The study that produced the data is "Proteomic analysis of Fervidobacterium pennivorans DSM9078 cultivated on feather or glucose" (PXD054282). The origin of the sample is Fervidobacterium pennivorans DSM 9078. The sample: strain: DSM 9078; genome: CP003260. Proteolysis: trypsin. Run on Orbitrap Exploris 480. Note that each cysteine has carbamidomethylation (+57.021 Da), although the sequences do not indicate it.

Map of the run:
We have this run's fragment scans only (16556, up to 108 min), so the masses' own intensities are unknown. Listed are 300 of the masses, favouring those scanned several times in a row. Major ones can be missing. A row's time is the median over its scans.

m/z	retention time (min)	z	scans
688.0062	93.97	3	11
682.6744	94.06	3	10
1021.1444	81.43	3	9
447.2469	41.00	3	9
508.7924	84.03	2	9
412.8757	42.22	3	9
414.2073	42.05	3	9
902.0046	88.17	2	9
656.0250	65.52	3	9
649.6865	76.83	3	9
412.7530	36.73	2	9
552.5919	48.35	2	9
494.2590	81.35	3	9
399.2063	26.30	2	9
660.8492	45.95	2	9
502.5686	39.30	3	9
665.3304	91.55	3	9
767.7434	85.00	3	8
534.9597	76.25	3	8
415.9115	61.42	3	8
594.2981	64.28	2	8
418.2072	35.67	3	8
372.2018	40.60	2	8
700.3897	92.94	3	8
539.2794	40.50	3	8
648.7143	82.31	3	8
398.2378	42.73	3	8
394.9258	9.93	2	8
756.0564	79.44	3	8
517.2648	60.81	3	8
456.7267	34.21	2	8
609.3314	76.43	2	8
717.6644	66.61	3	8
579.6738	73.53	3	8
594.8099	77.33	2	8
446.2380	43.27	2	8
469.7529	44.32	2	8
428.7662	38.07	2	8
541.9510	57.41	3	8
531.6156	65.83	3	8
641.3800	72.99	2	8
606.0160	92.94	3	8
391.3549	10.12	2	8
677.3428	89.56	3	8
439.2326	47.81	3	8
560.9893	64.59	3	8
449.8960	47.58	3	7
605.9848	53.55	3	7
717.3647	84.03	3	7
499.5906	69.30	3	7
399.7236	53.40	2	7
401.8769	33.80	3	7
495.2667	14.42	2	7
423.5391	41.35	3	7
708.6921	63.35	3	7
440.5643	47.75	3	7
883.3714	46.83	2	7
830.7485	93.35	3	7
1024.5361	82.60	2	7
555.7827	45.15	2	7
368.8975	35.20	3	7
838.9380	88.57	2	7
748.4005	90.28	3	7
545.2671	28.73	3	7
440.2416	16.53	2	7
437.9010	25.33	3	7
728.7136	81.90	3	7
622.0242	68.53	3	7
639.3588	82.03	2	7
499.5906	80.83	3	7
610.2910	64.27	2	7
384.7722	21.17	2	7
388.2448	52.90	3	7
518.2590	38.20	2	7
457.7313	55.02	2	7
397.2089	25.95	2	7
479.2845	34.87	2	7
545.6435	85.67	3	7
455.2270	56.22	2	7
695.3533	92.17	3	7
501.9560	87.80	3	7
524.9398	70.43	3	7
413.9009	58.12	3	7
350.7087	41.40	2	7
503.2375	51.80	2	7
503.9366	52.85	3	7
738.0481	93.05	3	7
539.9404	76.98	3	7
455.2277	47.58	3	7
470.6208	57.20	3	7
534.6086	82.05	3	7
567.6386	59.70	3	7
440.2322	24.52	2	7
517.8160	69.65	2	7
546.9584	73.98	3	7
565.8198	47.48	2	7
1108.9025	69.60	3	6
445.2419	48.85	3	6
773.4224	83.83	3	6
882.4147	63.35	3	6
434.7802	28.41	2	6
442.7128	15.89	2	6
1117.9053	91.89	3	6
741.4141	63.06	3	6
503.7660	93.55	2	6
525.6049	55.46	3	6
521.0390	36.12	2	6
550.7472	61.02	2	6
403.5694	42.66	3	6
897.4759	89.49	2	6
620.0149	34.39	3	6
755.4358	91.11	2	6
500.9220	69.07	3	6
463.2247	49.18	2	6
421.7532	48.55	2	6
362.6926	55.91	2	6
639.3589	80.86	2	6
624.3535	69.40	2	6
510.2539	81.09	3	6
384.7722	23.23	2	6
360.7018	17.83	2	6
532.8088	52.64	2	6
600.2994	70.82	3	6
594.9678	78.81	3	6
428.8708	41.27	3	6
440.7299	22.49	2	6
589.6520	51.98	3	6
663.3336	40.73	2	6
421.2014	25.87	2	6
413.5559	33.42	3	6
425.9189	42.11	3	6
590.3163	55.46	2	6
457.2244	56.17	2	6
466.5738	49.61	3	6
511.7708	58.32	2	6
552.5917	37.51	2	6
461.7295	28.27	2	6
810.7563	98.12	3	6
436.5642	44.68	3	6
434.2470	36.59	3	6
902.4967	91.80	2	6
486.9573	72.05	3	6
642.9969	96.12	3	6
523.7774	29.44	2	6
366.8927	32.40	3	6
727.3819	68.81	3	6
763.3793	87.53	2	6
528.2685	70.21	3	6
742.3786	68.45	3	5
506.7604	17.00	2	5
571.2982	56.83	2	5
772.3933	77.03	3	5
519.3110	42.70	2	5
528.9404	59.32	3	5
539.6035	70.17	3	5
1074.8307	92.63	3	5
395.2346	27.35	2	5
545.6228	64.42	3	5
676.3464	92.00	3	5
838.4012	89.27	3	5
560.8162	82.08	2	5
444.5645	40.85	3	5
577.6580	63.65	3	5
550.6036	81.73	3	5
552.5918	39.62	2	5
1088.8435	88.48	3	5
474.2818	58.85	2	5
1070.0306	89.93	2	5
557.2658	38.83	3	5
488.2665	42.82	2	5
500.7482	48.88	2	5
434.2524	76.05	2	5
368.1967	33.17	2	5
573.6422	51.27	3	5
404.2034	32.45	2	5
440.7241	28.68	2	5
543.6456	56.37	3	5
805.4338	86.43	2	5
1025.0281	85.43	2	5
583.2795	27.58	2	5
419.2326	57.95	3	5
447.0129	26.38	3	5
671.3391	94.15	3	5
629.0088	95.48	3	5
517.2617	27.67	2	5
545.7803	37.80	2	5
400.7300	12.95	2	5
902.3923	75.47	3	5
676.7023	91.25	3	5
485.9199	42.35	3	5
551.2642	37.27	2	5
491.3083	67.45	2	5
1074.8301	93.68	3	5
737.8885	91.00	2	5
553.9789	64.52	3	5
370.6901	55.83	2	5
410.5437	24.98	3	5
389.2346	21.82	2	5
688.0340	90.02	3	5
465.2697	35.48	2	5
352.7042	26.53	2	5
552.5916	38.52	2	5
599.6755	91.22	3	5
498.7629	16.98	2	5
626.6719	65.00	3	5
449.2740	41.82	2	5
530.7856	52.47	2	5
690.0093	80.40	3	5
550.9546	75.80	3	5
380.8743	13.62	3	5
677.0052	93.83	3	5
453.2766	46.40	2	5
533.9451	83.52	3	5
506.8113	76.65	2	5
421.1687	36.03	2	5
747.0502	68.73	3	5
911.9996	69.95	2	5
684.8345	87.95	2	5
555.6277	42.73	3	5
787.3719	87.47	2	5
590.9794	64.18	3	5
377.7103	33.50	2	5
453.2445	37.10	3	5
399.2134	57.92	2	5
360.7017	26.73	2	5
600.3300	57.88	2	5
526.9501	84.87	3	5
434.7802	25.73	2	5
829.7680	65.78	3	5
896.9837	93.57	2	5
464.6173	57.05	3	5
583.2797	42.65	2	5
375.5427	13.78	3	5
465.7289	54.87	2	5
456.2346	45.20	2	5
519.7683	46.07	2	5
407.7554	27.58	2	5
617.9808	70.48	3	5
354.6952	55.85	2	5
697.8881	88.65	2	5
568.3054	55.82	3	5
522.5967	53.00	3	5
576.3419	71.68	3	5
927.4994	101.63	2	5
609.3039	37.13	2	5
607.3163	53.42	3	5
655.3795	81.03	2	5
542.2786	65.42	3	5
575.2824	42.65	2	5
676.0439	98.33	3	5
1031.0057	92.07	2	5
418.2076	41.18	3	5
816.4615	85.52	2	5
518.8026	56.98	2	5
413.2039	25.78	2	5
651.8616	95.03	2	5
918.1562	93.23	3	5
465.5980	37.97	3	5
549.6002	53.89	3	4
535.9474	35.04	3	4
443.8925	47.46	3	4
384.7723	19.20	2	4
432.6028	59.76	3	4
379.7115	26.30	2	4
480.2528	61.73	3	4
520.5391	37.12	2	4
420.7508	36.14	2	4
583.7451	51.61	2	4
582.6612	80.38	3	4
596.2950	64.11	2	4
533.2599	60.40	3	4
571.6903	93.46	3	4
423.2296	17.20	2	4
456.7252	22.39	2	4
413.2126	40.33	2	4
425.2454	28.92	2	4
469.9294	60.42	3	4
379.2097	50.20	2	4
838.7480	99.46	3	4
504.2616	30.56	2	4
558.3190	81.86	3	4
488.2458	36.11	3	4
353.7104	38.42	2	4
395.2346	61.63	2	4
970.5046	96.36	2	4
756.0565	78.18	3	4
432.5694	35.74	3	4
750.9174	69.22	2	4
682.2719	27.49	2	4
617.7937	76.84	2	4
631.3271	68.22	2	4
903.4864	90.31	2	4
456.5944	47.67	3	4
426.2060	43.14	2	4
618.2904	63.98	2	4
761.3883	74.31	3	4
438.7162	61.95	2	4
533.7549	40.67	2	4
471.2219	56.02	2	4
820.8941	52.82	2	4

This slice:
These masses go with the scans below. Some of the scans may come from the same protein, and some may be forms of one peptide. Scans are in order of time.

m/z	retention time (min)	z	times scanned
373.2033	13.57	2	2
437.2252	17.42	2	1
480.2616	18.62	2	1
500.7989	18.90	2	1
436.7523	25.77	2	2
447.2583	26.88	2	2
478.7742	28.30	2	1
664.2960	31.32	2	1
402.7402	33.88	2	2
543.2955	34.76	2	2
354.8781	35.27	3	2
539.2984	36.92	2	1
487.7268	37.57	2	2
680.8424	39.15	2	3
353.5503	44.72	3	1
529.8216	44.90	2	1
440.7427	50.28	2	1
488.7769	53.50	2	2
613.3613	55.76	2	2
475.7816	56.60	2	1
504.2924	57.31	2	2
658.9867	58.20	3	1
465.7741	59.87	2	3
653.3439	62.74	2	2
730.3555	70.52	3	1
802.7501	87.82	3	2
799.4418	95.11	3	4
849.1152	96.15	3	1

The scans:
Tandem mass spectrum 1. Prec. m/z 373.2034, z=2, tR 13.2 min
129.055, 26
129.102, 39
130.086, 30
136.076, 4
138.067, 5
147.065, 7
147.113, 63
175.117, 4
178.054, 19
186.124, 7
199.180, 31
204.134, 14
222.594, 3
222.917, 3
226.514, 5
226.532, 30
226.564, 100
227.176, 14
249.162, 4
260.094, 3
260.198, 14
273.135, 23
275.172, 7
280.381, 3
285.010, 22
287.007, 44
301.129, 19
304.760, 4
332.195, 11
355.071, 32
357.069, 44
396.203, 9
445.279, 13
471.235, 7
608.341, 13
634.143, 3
Interpreted peaks: y1 (147.113) | y2 (204.134) | y3 (275.172) | y4 (332.195) | y5 (445.279) | y6 (608.341) | b2 (301.129) | b4 (471.235) | y1-H2O (129.102) | y1-NH3 (130.086) | y2-H2O (186.124) | b3-H2O (396.203) | a2 (273.135) | imm(Y) (136.076)
Leading candidate: HYLGAGK
Chance of being right: 0.99
Protein: Fructose-1,6-bisphosphate aldolase, class II (Ferpe_0489, H9UAT4)

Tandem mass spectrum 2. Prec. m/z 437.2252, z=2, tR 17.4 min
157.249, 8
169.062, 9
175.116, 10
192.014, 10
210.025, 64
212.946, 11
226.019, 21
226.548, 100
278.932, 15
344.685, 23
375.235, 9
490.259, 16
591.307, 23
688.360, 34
Interpreted peaks: y1 (175.116) | y3 (375.235) | y4 (490.259) | y5 (591.307) | y6 (688.360) | y6++ (344.685) | b2-NH3 (169.062)
Leading candidate: ANPTDISR
Chance of being right: 0.99
Protein: pullulanase (Ferpe_1793, H9UEA3)

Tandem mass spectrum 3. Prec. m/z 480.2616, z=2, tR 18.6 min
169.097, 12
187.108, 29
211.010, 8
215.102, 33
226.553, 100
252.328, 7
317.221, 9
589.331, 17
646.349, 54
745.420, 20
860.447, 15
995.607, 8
Interpreted peaks: y3 (317.221) | y7 (589.331) | y8 (646.349) | y9 (745.420) | y10 (860.447) | b2 (215.102) | a2 (187.108)
Leading candidate: VDVGGGGTVAK
Chance of being right: 0.99
Protein: M18 family aminopeptidase (Ferpe_0782, H9UBK6)

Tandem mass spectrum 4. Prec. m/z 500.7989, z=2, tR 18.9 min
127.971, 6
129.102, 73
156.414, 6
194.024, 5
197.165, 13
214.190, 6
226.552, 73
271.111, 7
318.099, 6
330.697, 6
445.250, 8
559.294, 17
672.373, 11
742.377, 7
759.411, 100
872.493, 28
Interpreted peaks: y5 (445.250) | y6 (559.294) | y7 (672.373) | y8 (759.411) | y9 (872.493) | y8-NH3 (742.377) | a2 (214.190)
Leading candidate: KISLNGAAAR
Chance of being right: 0.99
Protein: Aspartate 1-decarboxylase (panD, H9UDJ1)

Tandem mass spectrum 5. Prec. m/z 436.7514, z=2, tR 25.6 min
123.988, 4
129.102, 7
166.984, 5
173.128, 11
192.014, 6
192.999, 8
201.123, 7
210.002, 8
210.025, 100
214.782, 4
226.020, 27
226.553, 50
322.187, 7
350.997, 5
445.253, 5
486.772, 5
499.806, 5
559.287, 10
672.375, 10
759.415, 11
Relative to scan 4, the neutral mass is about 128.10 Da lighter. Recurring here: that scan's y5, y6, y7 and y8.
Interpreted peaks: y5 (445.253) | y6 (559.287) | y7 (672.375) | y8 (759.415) | b2 (201.123) | a2 (173.128)
Leading candidate: ISLNGAAAR
Chance of being right: 0.99
Protein: Aspartate 1-decarboxylase (panD, H9UDJ1)

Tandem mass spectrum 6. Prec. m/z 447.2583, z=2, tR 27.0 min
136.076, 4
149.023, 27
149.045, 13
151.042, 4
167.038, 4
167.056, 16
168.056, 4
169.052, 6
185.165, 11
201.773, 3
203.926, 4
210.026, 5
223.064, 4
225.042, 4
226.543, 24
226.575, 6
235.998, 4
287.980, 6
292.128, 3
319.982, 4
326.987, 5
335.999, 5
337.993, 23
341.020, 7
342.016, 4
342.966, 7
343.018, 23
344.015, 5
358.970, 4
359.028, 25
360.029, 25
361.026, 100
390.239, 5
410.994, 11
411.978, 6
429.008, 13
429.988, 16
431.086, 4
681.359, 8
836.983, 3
Interpreted peaks: y4 (390.239) | y6 (681.359) | a2 (185.165) | imm(Y) (136.076)
Leading candidate: VLYQVSGK
Chance of being right: 0.90
Protein: pullulanase (Ferpe_1793, H9UEA3)

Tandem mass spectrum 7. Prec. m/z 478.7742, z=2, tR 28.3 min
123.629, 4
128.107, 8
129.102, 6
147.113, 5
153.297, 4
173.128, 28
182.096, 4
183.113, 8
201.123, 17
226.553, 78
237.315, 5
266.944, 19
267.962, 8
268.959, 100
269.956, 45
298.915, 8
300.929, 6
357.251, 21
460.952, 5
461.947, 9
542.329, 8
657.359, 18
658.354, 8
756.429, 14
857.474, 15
Interpreted peaks: y1 (147.113) | y3 (357.251) | y5 (542.329) | y6 (657.359) | y7 (756.429) | y8 (857.474) | b2 (201.123) | y1-H2O (129.102) | b2-H2O (183.113) | a2 (173.128)
Leading candidate: VTVDGQPLK
Chance of being right: 0.99
Protein: pullulanase (Ferpe_1793, H9UEA3)

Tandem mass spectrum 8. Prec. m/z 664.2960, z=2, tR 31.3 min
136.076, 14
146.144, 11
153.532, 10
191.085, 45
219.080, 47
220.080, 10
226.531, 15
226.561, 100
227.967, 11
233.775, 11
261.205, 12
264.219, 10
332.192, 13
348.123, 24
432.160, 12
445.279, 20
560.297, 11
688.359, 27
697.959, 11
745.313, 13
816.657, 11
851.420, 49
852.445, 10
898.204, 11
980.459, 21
Interpreted peaks: y4 (332.192) | y5 (445.279) | y6 (560.297) | y8 (688.359) | y9 (851.420) | y10 (980.459) | b2 (219.080) | b3 (348.123) | a2 (191.085) | imm(Y) (136.076)
Leading candidate: M[Oxidation]AEEYGADLGGAK
Chance of being right: 0.99
Protein: Fructose-1,6-bisphosphate aldolase, class II (Ferpe_0489, H9UAT4)

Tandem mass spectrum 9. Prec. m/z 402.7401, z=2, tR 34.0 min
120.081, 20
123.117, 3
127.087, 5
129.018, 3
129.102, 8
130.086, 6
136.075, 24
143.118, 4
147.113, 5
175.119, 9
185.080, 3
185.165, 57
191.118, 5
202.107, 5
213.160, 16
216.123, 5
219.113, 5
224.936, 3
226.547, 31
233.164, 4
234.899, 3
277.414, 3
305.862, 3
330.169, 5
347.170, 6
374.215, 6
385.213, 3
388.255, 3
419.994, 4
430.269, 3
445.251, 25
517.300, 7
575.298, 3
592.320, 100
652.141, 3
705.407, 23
Interpreted peaks: y1 (175.119) | y3 (374.215) | y4 (445.251) | y5 (592.320) | y6 (705.407) | b2 (213.160) | y5-NH3 (575.298) | a2 (185.165) | int. FA-CO (191.118) | int. FA (219.113) | int. FAQ (347.170) | imm(F) (120.081)
Leading candidate: VLFAQAR
Chance of being right: 0.99
Protein: pullulanase (Ferpe_1793, H9UEA3)

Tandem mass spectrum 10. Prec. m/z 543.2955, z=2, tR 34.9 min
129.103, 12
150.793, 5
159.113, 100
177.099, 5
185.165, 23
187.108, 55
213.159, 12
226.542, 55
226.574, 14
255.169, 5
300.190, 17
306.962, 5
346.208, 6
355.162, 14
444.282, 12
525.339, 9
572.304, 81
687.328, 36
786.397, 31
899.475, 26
Interpreted peaks: y3 (346.208) | y5 (572.304) | y6 (687.328) | y7 (786.397) | y8 (899.475) | b2 (187.108) | b3 (300.190) | y1-H2O (129.103) | a2 (159.113) | int. VL-CO (185.165) | int. VL (213.159) | int. PEQ (355.162)
Leading candidate: SVLVDPEQAK
Chance of being right: 0.99
Protein: Fructose-1,6-bisphosphate aldolase, class II (Ferpe_0489, H9UAT4)

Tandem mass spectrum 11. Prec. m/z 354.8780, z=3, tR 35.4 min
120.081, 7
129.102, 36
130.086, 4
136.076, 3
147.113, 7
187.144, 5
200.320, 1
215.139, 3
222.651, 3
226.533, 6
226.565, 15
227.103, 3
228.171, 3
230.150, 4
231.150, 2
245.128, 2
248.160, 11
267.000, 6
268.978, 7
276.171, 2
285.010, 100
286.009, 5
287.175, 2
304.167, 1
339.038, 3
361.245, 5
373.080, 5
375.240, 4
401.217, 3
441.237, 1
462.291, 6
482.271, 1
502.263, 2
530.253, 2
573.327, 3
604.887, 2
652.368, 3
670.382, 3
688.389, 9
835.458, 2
Interpreted peaks: y1 (147.113) | y2 (248.160) | y3 (361.245) | y4 (462.291) | y6 (688.389) | y7 (835.458) | b2 (228.171) | b3 (375.240) | y1-H2O (129.102) | y1-NH3 (130.086) | y2-H2O (230.150) | y5-H2O (573.327) | y6-H2O (670.382) | int. PETL (441.237) | int. KFPE (502.263) | imm(F) (120.081)
Leading candidate: VKFPETLTK
Chance of being right: 0.99
Protein: pullulanase (Ferpe_1793, H9UEA3)

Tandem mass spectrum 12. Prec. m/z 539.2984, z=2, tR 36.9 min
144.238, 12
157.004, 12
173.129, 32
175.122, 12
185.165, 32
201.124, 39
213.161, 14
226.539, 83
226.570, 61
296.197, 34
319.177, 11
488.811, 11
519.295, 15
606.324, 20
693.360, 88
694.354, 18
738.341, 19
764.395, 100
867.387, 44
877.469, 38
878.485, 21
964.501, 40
Interpreted peaks: y1 (175.122) | y3 (319.177) | y5 (519.295) | y6 (606.324) | y7 (693.360) | y8 (764.395) | y9 (877.469) | y10 (964.501) | b2 (201.124) | b3-H2O (296.197) | a2 (173.129)
Leading candidate: ISIASSSIGSR
Chance of being right: 0.99
Protein: Beta sliding clamp (Ferpe_1608, H9UDS4)

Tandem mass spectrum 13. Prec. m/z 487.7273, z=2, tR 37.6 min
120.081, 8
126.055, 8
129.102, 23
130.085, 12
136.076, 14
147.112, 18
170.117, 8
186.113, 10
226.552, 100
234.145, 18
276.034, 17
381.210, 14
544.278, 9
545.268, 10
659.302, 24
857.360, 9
Interpreted peaks: y1 (147.112) | y2 (234.145) | y3 (381.210) | y4 (544.278) | y5 (659.302) | y1-H2O (129.102) | y1-NH3 (130.085) | imm(F) (120.081) | imm(Y) (136.076)
Leading candidate: ESVDYFSK
Chance of being right: 0.99
Protein: pullulanase (Ferpe_1793, H9UEA3)

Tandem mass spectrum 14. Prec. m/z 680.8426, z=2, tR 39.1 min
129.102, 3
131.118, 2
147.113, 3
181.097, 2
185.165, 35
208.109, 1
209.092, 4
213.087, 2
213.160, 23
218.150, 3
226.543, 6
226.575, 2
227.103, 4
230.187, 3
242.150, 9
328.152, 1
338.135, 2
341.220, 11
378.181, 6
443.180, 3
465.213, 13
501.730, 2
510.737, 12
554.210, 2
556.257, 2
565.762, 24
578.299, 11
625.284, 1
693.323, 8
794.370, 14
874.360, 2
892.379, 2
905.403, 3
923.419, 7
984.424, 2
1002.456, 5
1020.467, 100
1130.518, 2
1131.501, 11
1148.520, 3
Interpreted peaks: y1 (147.113) | y2 (218.150) | y3 (378.181) | y4 (465.213) | y5 (578.299) | y6 (693.323) | y7 (794.370) | y8 (923.419) | y9 (1020.467) | y9++ (510.737) | y10 (1148.520) | b2 (213.160) | b3 (341.220) | y1-H2O (129.102) | y8-H2O (905.403) | y9-H2O (1002.456) | y9-H2O++ (501.730) | y10-H2O (1130.518) | y10-NH3 (1131.501) | y10-H2O++ (565.762) | a2 (185.165) | int. PE-H2O (209.092) | int. PE (227.103) | int. LQ (242.150) | int. PET (328.152) | int. PETD (443.180)
Leading candidate: VLQPETDLSCAK
Chance of being right: 0.99
Protein: Ferredoxin (Ferpe_0002, H9U9H2)

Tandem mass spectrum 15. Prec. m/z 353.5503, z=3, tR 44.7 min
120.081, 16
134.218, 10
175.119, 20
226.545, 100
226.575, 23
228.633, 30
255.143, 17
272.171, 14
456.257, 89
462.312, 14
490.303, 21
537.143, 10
Interpreted peaks: y1 (175.119) | y2 (272.171) | y4 (456.257) | y4++ (228.633) | b4 (490.303) | y2-NH3 (255.143) | imm(F) (120.081)
Leading candidate: KLTFLPSPR
Chance of being right: 0.99
Protein: pullulanase (Ferpe_1793, H9UEA3)

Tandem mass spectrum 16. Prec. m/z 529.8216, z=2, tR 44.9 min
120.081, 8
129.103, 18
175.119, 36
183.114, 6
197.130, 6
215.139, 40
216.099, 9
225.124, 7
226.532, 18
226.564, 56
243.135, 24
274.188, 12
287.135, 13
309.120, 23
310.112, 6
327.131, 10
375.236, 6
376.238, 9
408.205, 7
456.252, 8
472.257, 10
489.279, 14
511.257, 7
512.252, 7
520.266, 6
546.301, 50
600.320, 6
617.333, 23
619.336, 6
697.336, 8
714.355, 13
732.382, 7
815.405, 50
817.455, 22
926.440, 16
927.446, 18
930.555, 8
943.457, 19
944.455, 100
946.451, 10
Interpreted peaks: y1 (175.119) | y4 (456.252) | y7 (817.455) | y8 (930.555) | imm(F) (120.081)
Leading candidate: KLTFLPSPR
Chance of being right: 0.90
Protein: pullulanase (Ferpe_1793, H9UEA3)

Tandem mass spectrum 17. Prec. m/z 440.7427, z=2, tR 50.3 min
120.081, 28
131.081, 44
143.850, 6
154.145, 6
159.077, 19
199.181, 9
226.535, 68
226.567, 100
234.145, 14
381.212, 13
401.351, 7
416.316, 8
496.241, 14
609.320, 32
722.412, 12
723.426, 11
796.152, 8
Interpreted peaks: y2 (234.145) | y3 (381.212) | y4 (496.241) | y5 (609.320) | y6 (722.412) | b2 (159.077) | a2 (131.081) | imm(F) (120.081)
Leading candidate: SAIIDFSK
Chance of being right: 0.99
Protein: pullulanase (Ferpe_1793, H9UEA3)

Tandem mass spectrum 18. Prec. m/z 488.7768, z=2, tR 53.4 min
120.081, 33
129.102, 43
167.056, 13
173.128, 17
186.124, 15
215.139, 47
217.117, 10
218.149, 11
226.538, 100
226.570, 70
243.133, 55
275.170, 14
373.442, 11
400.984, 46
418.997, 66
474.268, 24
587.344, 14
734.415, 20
Interpreted peaks: y2 (218.149) | y3 (275.170) | y6 (474.268) | y7 (587.344) | y8 (734.415) | b2 (243.133) | a2 (215.139) | imm(F) (120.081)
Leading candidate: LEFLGAAGKA
Chance of being right: 0.99
Protein: Fructose-1,6-bisphosphate aldolase, class II (Ferpe_0489, H9UAT4)

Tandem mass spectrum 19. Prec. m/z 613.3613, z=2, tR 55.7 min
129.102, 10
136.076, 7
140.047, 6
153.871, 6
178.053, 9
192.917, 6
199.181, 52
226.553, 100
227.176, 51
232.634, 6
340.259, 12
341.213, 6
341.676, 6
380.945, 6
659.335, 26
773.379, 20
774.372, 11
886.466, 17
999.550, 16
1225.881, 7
Interpreted peaks: y6 (659.335) | y7 (773.379) | y8 (886.466) | y9 (999.550) | b2 (227.176) | b3 (340.259) | y1-H2O (129.102) | a2 (199.181)
Leading candidate: IIILNPDNSVK
Chance of being right: 0.90
Protein: Aspartate 1-decarboxylase (panD, H9UDJ1)

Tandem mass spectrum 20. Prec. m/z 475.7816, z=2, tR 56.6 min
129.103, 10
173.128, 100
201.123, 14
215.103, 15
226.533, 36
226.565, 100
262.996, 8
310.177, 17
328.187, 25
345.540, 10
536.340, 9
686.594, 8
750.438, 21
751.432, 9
Interpreted peaks: y2 (310.177) | y4 (536.340) | y6 (750.438) | b2 (201.123) | y1-H2O (129.103) | a2 (173.128) | int. VD (215.103) | int. DVL (328.187)
Leading candidate: TVDVLLYK
Chance of being right: 0.70
Other possibilities: something unlisted [0.30]
Protein: pullulanase (Ferpe_1793, H9UEA3), if the peptide is right

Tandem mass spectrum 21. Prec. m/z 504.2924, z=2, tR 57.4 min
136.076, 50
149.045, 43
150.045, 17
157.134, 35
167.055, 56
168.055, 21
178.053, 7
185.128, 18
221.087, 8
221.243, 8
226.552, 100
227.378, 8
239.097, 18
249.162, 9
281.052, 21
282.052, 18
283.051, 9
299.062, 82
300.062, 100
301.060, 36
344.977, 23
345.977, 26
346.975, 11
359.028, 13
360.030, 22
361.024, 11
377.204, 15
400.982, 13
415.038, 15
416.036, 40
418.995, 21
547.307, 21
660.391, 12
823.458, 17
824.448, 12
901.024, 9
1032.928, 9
Interpreted peaks: y3 (377.204) | y5 (547.307) | y6 (660.391) | y7 (823.458) | b2 (185.128) | a2 (157.134) | imm(Y) (136.076)
Leading candidate: ALYLGLTEK
Chance of being right: 0.99
Protein: pullulanase (Ferpe_1793, H9UEA3)

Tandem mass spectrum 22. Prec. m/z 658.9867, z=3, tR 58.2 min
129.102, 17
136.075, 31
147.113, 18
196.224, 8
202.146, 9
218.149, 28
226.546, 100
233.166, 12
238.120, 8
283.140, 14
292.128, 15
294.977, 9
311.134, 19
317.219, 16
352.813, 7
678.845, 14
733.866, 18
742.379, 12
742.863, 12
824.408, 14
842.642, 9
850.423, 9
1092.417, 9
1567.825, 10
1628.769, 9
Interpreted peaks: y1 (147.113) | y2 (218.149) | y3 (317.219) | y8 (850.423) | y13++ (742.379) | y1-H2O (129.102) | y13-NH3++ (733.866) | y14-H2O (1628.769) | b4-H2O (311.134) | imm(Y) (136.075)
Leading candidate: EGAAYQFTEKDDFGVVAK
Chance of being right: 0.90
Protein: pullulanase (Ferpe_1793, H9UEA3)

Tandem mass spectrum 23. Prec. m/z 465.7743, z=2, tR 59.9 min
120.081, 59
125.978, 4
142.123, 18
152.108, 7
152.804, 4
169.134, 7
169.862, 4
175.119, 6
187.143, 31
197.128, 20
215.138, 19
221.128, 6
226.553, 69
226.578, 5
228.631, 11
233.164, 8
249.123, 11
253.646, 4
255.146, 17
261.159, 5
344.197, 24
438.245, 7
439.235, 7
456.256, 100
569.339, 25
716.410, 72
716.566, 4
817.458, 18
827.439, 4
Compared with scan 16, the neutral mass is about 128.09 Da lighter. Shared peaks include scan 16's y1, y4 and y7.
Interpreted peaks: y1 (175.119) | y4 (456.256) | y4++ (228.631) | y5 (569.339) | y6 (716.410) | y7 (817.458) | b2 (215.138) | y2-NH3 (255.146) | y4-H2O (438.245) | b2-H2O (197.128) | b3-H2O (344.197) | a2 (187.143) | int. TF-CO (221.128) | int. FL-CO (233.164) | int. TF (249.123) | int. FL (261.159) | imm(F) (120.081)
Leading candidate: LTFLPSPR
Chance of being right: 0.99
Protein: pullulanase (Ferpe_1793, H9UEA3)

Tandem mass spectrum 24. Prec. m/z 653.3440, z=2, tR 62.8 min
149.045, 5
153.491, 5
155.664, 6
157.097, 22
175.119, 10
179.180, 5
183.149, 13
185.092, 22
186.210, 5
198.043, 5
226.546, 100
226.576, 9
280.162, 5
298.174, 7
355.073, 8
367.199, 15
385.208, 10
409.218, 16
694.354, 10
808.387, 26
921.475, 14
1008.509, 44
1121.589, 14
Interpreted peaks: y1 (175.119) | y3 (409.218) | y6 (694.354) | y7 (808.387) | y8 (921.475) | y9 (1008.509) | y10 (1121.589) | b2 (185.092) | b3 (298.174) | b4 (385.208) | b3-H2O (280.162) | b4-H2O (367.199) | a2 (157.097)
Leading candidate: SPISINGLDYAR
Chance of being right: 0.99
Protein: pullulanase (Ferpe_1793, H9UEA3)

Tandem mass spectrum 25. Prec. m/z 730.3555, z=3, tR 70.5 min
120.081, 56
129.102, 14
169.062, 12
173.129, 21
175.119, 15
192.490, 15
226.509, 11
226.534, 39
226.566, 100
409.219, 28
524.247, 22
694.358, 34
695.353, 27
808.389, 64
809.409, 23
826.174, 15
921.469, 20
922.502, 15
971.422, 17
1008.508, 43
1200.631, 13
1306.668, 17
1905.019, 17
Against scan 24, the neutral mass is about 883.37 Da heavier. The peaks in common include scan 24's y1, y3, y6, y7, y8 and y9.
Interpreted peaks: y1 (175.119) | y3 (409.219) | y4 (524.247) | y6 (694.358) | y7 (808.389) | y8 (921.469) | y9 (1008.508) | b8 (971.422) | y11-H2O (1200.631) | imm(F) (120.081)
Leading candidate: FDENSYKSPISINGLDYAR
Chance of being right: 0.90
Protein: pullulanase (Ferpe_1793, H9UEA3)

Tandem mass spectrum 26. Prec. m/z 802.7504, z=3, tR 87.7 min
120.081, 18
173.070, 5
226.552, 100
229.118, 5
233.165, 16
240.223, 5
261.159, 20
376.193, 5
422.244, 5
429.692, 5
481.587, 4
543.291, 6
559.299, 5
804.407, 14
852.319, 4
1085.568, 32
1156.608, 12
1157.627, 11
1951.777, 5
Interpreted peaks: y4 (422.244) | y5 (559.299) | y8 (804.407) | y11 (1085.568) | y11++ (543.291) | y12 (1156.608) | b2 (261.159) | a2 (233.165) | int. VE (229.118) | imm(F) (120.081)
Leading candidate: IFVEETGVDFLAPAIGTSHGAFK
Chance of being right: 0.90
Protein: Fructose-1,6-bisphosphate aldolase, class II (Ferpe_0489, H9UAT4)

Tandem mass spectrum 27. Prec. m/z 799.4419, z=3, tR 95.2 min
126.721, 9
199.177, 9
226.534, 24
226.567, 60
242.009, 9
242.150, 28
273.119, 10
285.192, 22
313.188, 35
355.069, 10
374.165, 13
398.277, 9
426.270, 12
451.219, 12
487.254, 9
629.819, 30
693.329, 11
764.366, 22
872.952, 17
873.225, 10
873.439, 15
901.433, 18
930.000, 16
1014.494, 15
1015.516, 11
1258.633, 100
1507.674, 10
Interpreted peaks: y6 (693.329) | y7 (764.366) | y8 (901.433) | y8++ (451.219) | y9 (1014.494) | y11 (1258.633) | y11++ (629.819) | y16++ (872.952) | b3 (242.150) | b4 (313.188) | b5 (426.270) | a4 (285.192) | a5 (398.277) | int. SQG (273.119) | int. TSQG (374.165)
Leading candidate: LAGAILLTSQGIPFLHAGQDFAR
Chance of being right: 0.90
Protein: pullulanase (Ferpe_1793, H9UEA3)

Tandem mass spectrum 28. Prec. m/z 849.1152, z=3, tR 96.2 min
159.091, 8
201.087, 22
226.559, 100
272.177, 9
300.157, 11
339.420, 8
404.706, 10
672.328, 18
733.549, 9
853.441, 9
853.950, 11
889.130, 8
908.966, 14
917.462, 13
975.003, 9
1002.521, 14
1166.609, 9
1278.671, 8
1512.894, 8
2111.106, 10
Interpreted peaks: y2 (272.177) | y6 (672.328) | y9 (1002.521) | y11 (1278.671) | y15++ (853.441) | y16++ (917.462) | b2 (201.087) | b3 (300.157) | y16-NH3++ (908.966) | imm(W) (159.091) | y15++ isotope (853.950)
Leading candidate: AEVWLLQGIEQIYTTKPDTSPR
Chance of being right: 0.90
Protein: pullulanase (Ferpe_1793, H9UEA3)

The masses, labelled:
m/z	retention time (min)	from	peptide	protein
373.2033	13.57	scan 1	HYLGAGK	Fructose-1,6-bisphosphate aldolase, class II (H9UAT4)
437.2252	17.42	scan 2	ANPTDISR	pullulanase (H9UEA3)
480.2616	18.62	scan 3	VDVGGGGTVAK	M18 family aminopeptidase (H9UBK6)
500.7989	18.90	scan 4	KISLNGAAAR	panD
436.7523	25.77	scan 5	ISLNGAAAR	panD
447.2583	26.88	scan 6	VLYQVSGK	pullulanase (H9UEA3)
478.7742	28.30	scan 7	VTVDGQPLK	pullulanase (H9UEA3)
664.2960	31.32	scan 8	M[Oxidation]AEEYGADLGGAK	Fructose-1,6-bisphosphate aldolase, class II (H9UAT4)
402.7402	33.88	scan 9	VLFAQAR	pullulanase (H9UEA3)
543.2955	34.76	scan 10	SVLVDPEQAK	Fructose-1,6-bisphosphate aldolase, class II (H9UAT4)
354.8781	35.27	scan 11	VKFPETLTK	pullulanase (H9UEA3)
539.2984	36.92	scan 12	ISIASSSIGSR	Beta sliding clamp (H9UDS4)
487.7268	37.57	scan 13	ESVDYFSK	pullulanase (H9UEA3)
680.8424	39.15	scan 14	VLQPETDLSCAK	Ferredoxin (H9U9H2)
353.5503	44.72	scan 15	KLTFLPSPR	pullulanase (H9UEA3)
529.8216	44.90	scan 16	KLTFLPSPR	pullulanase (H9UEA3)
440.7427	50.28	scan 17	SAIIDFSK	pullulanase (H9UEA3)
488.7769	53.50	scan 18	LEFLGAAGKA	Fructose-1,6-bisphosphate aldolase, class II (H9UAT4)
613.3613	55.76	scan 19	IIILNPDNSVK	panD
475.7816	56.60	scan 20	TVDVLLYK (uncertain)	pullulanase (H9UEA3), if the peptide is right
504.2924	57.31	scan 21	ALYLGLTEK	pullulanase (H9UEA3)
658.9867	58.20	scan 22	EGAAYQFTEKDDFGVVAK	pullulanase (H9UEA3)
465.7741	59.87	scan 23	LTFLPSPR	pullulanase (H9UEA3)
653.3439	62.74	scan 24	SPISINGLDYAR	pullulanase (H9UEA3)
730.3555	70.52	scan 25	FDENSYKSPISINGLDYAR	pullulanase (H9UEA3)
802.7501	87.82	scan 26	IFVEETGVDFLAPAIGTSHGAFK	Fructose-1,6-bisphosphate aldolase, class II (H9UAT4)
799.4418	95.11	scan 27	LAGAILLTSQGIPFLHAGQDFAR	pullulanase (H9UEA3)
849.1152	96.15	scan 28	AEVWLLQGIEQIYTTKPDTSPR	pullulanase (H9UEA3)

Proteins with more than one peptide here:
- Scans 1, 8, 10, 18 and 26: 5 peptides of Fructose-1,6-bisphosphate aldolase, class II (Ferpe_0489, H9UAT4). These scans cover residues 156-188, 226-238, 285-291 and 302-311 of its 311 residues.
- Scans 2, 6, 7, 9, 11, 13, 15, 16, 17, 21, 22, 23, 24, 25, 27 and 28: 15 peptides of pullulanase (Ferpe_1793, H9UEA3). These scans cover residues 59-85, 113-141, 163-171, 178-185, 306-313, 322-329, 371-379, 690-712, 716-734, 769-777 and 827-834 of its 849 residues. Scan 20 may belong here too.
- Scans 4, 5 and 19: 3 peptides of Aspartate 1-decarboxylase (panD, H9UDJ1). These scans cover residues 68-77 and 103-113 of its 117 residues.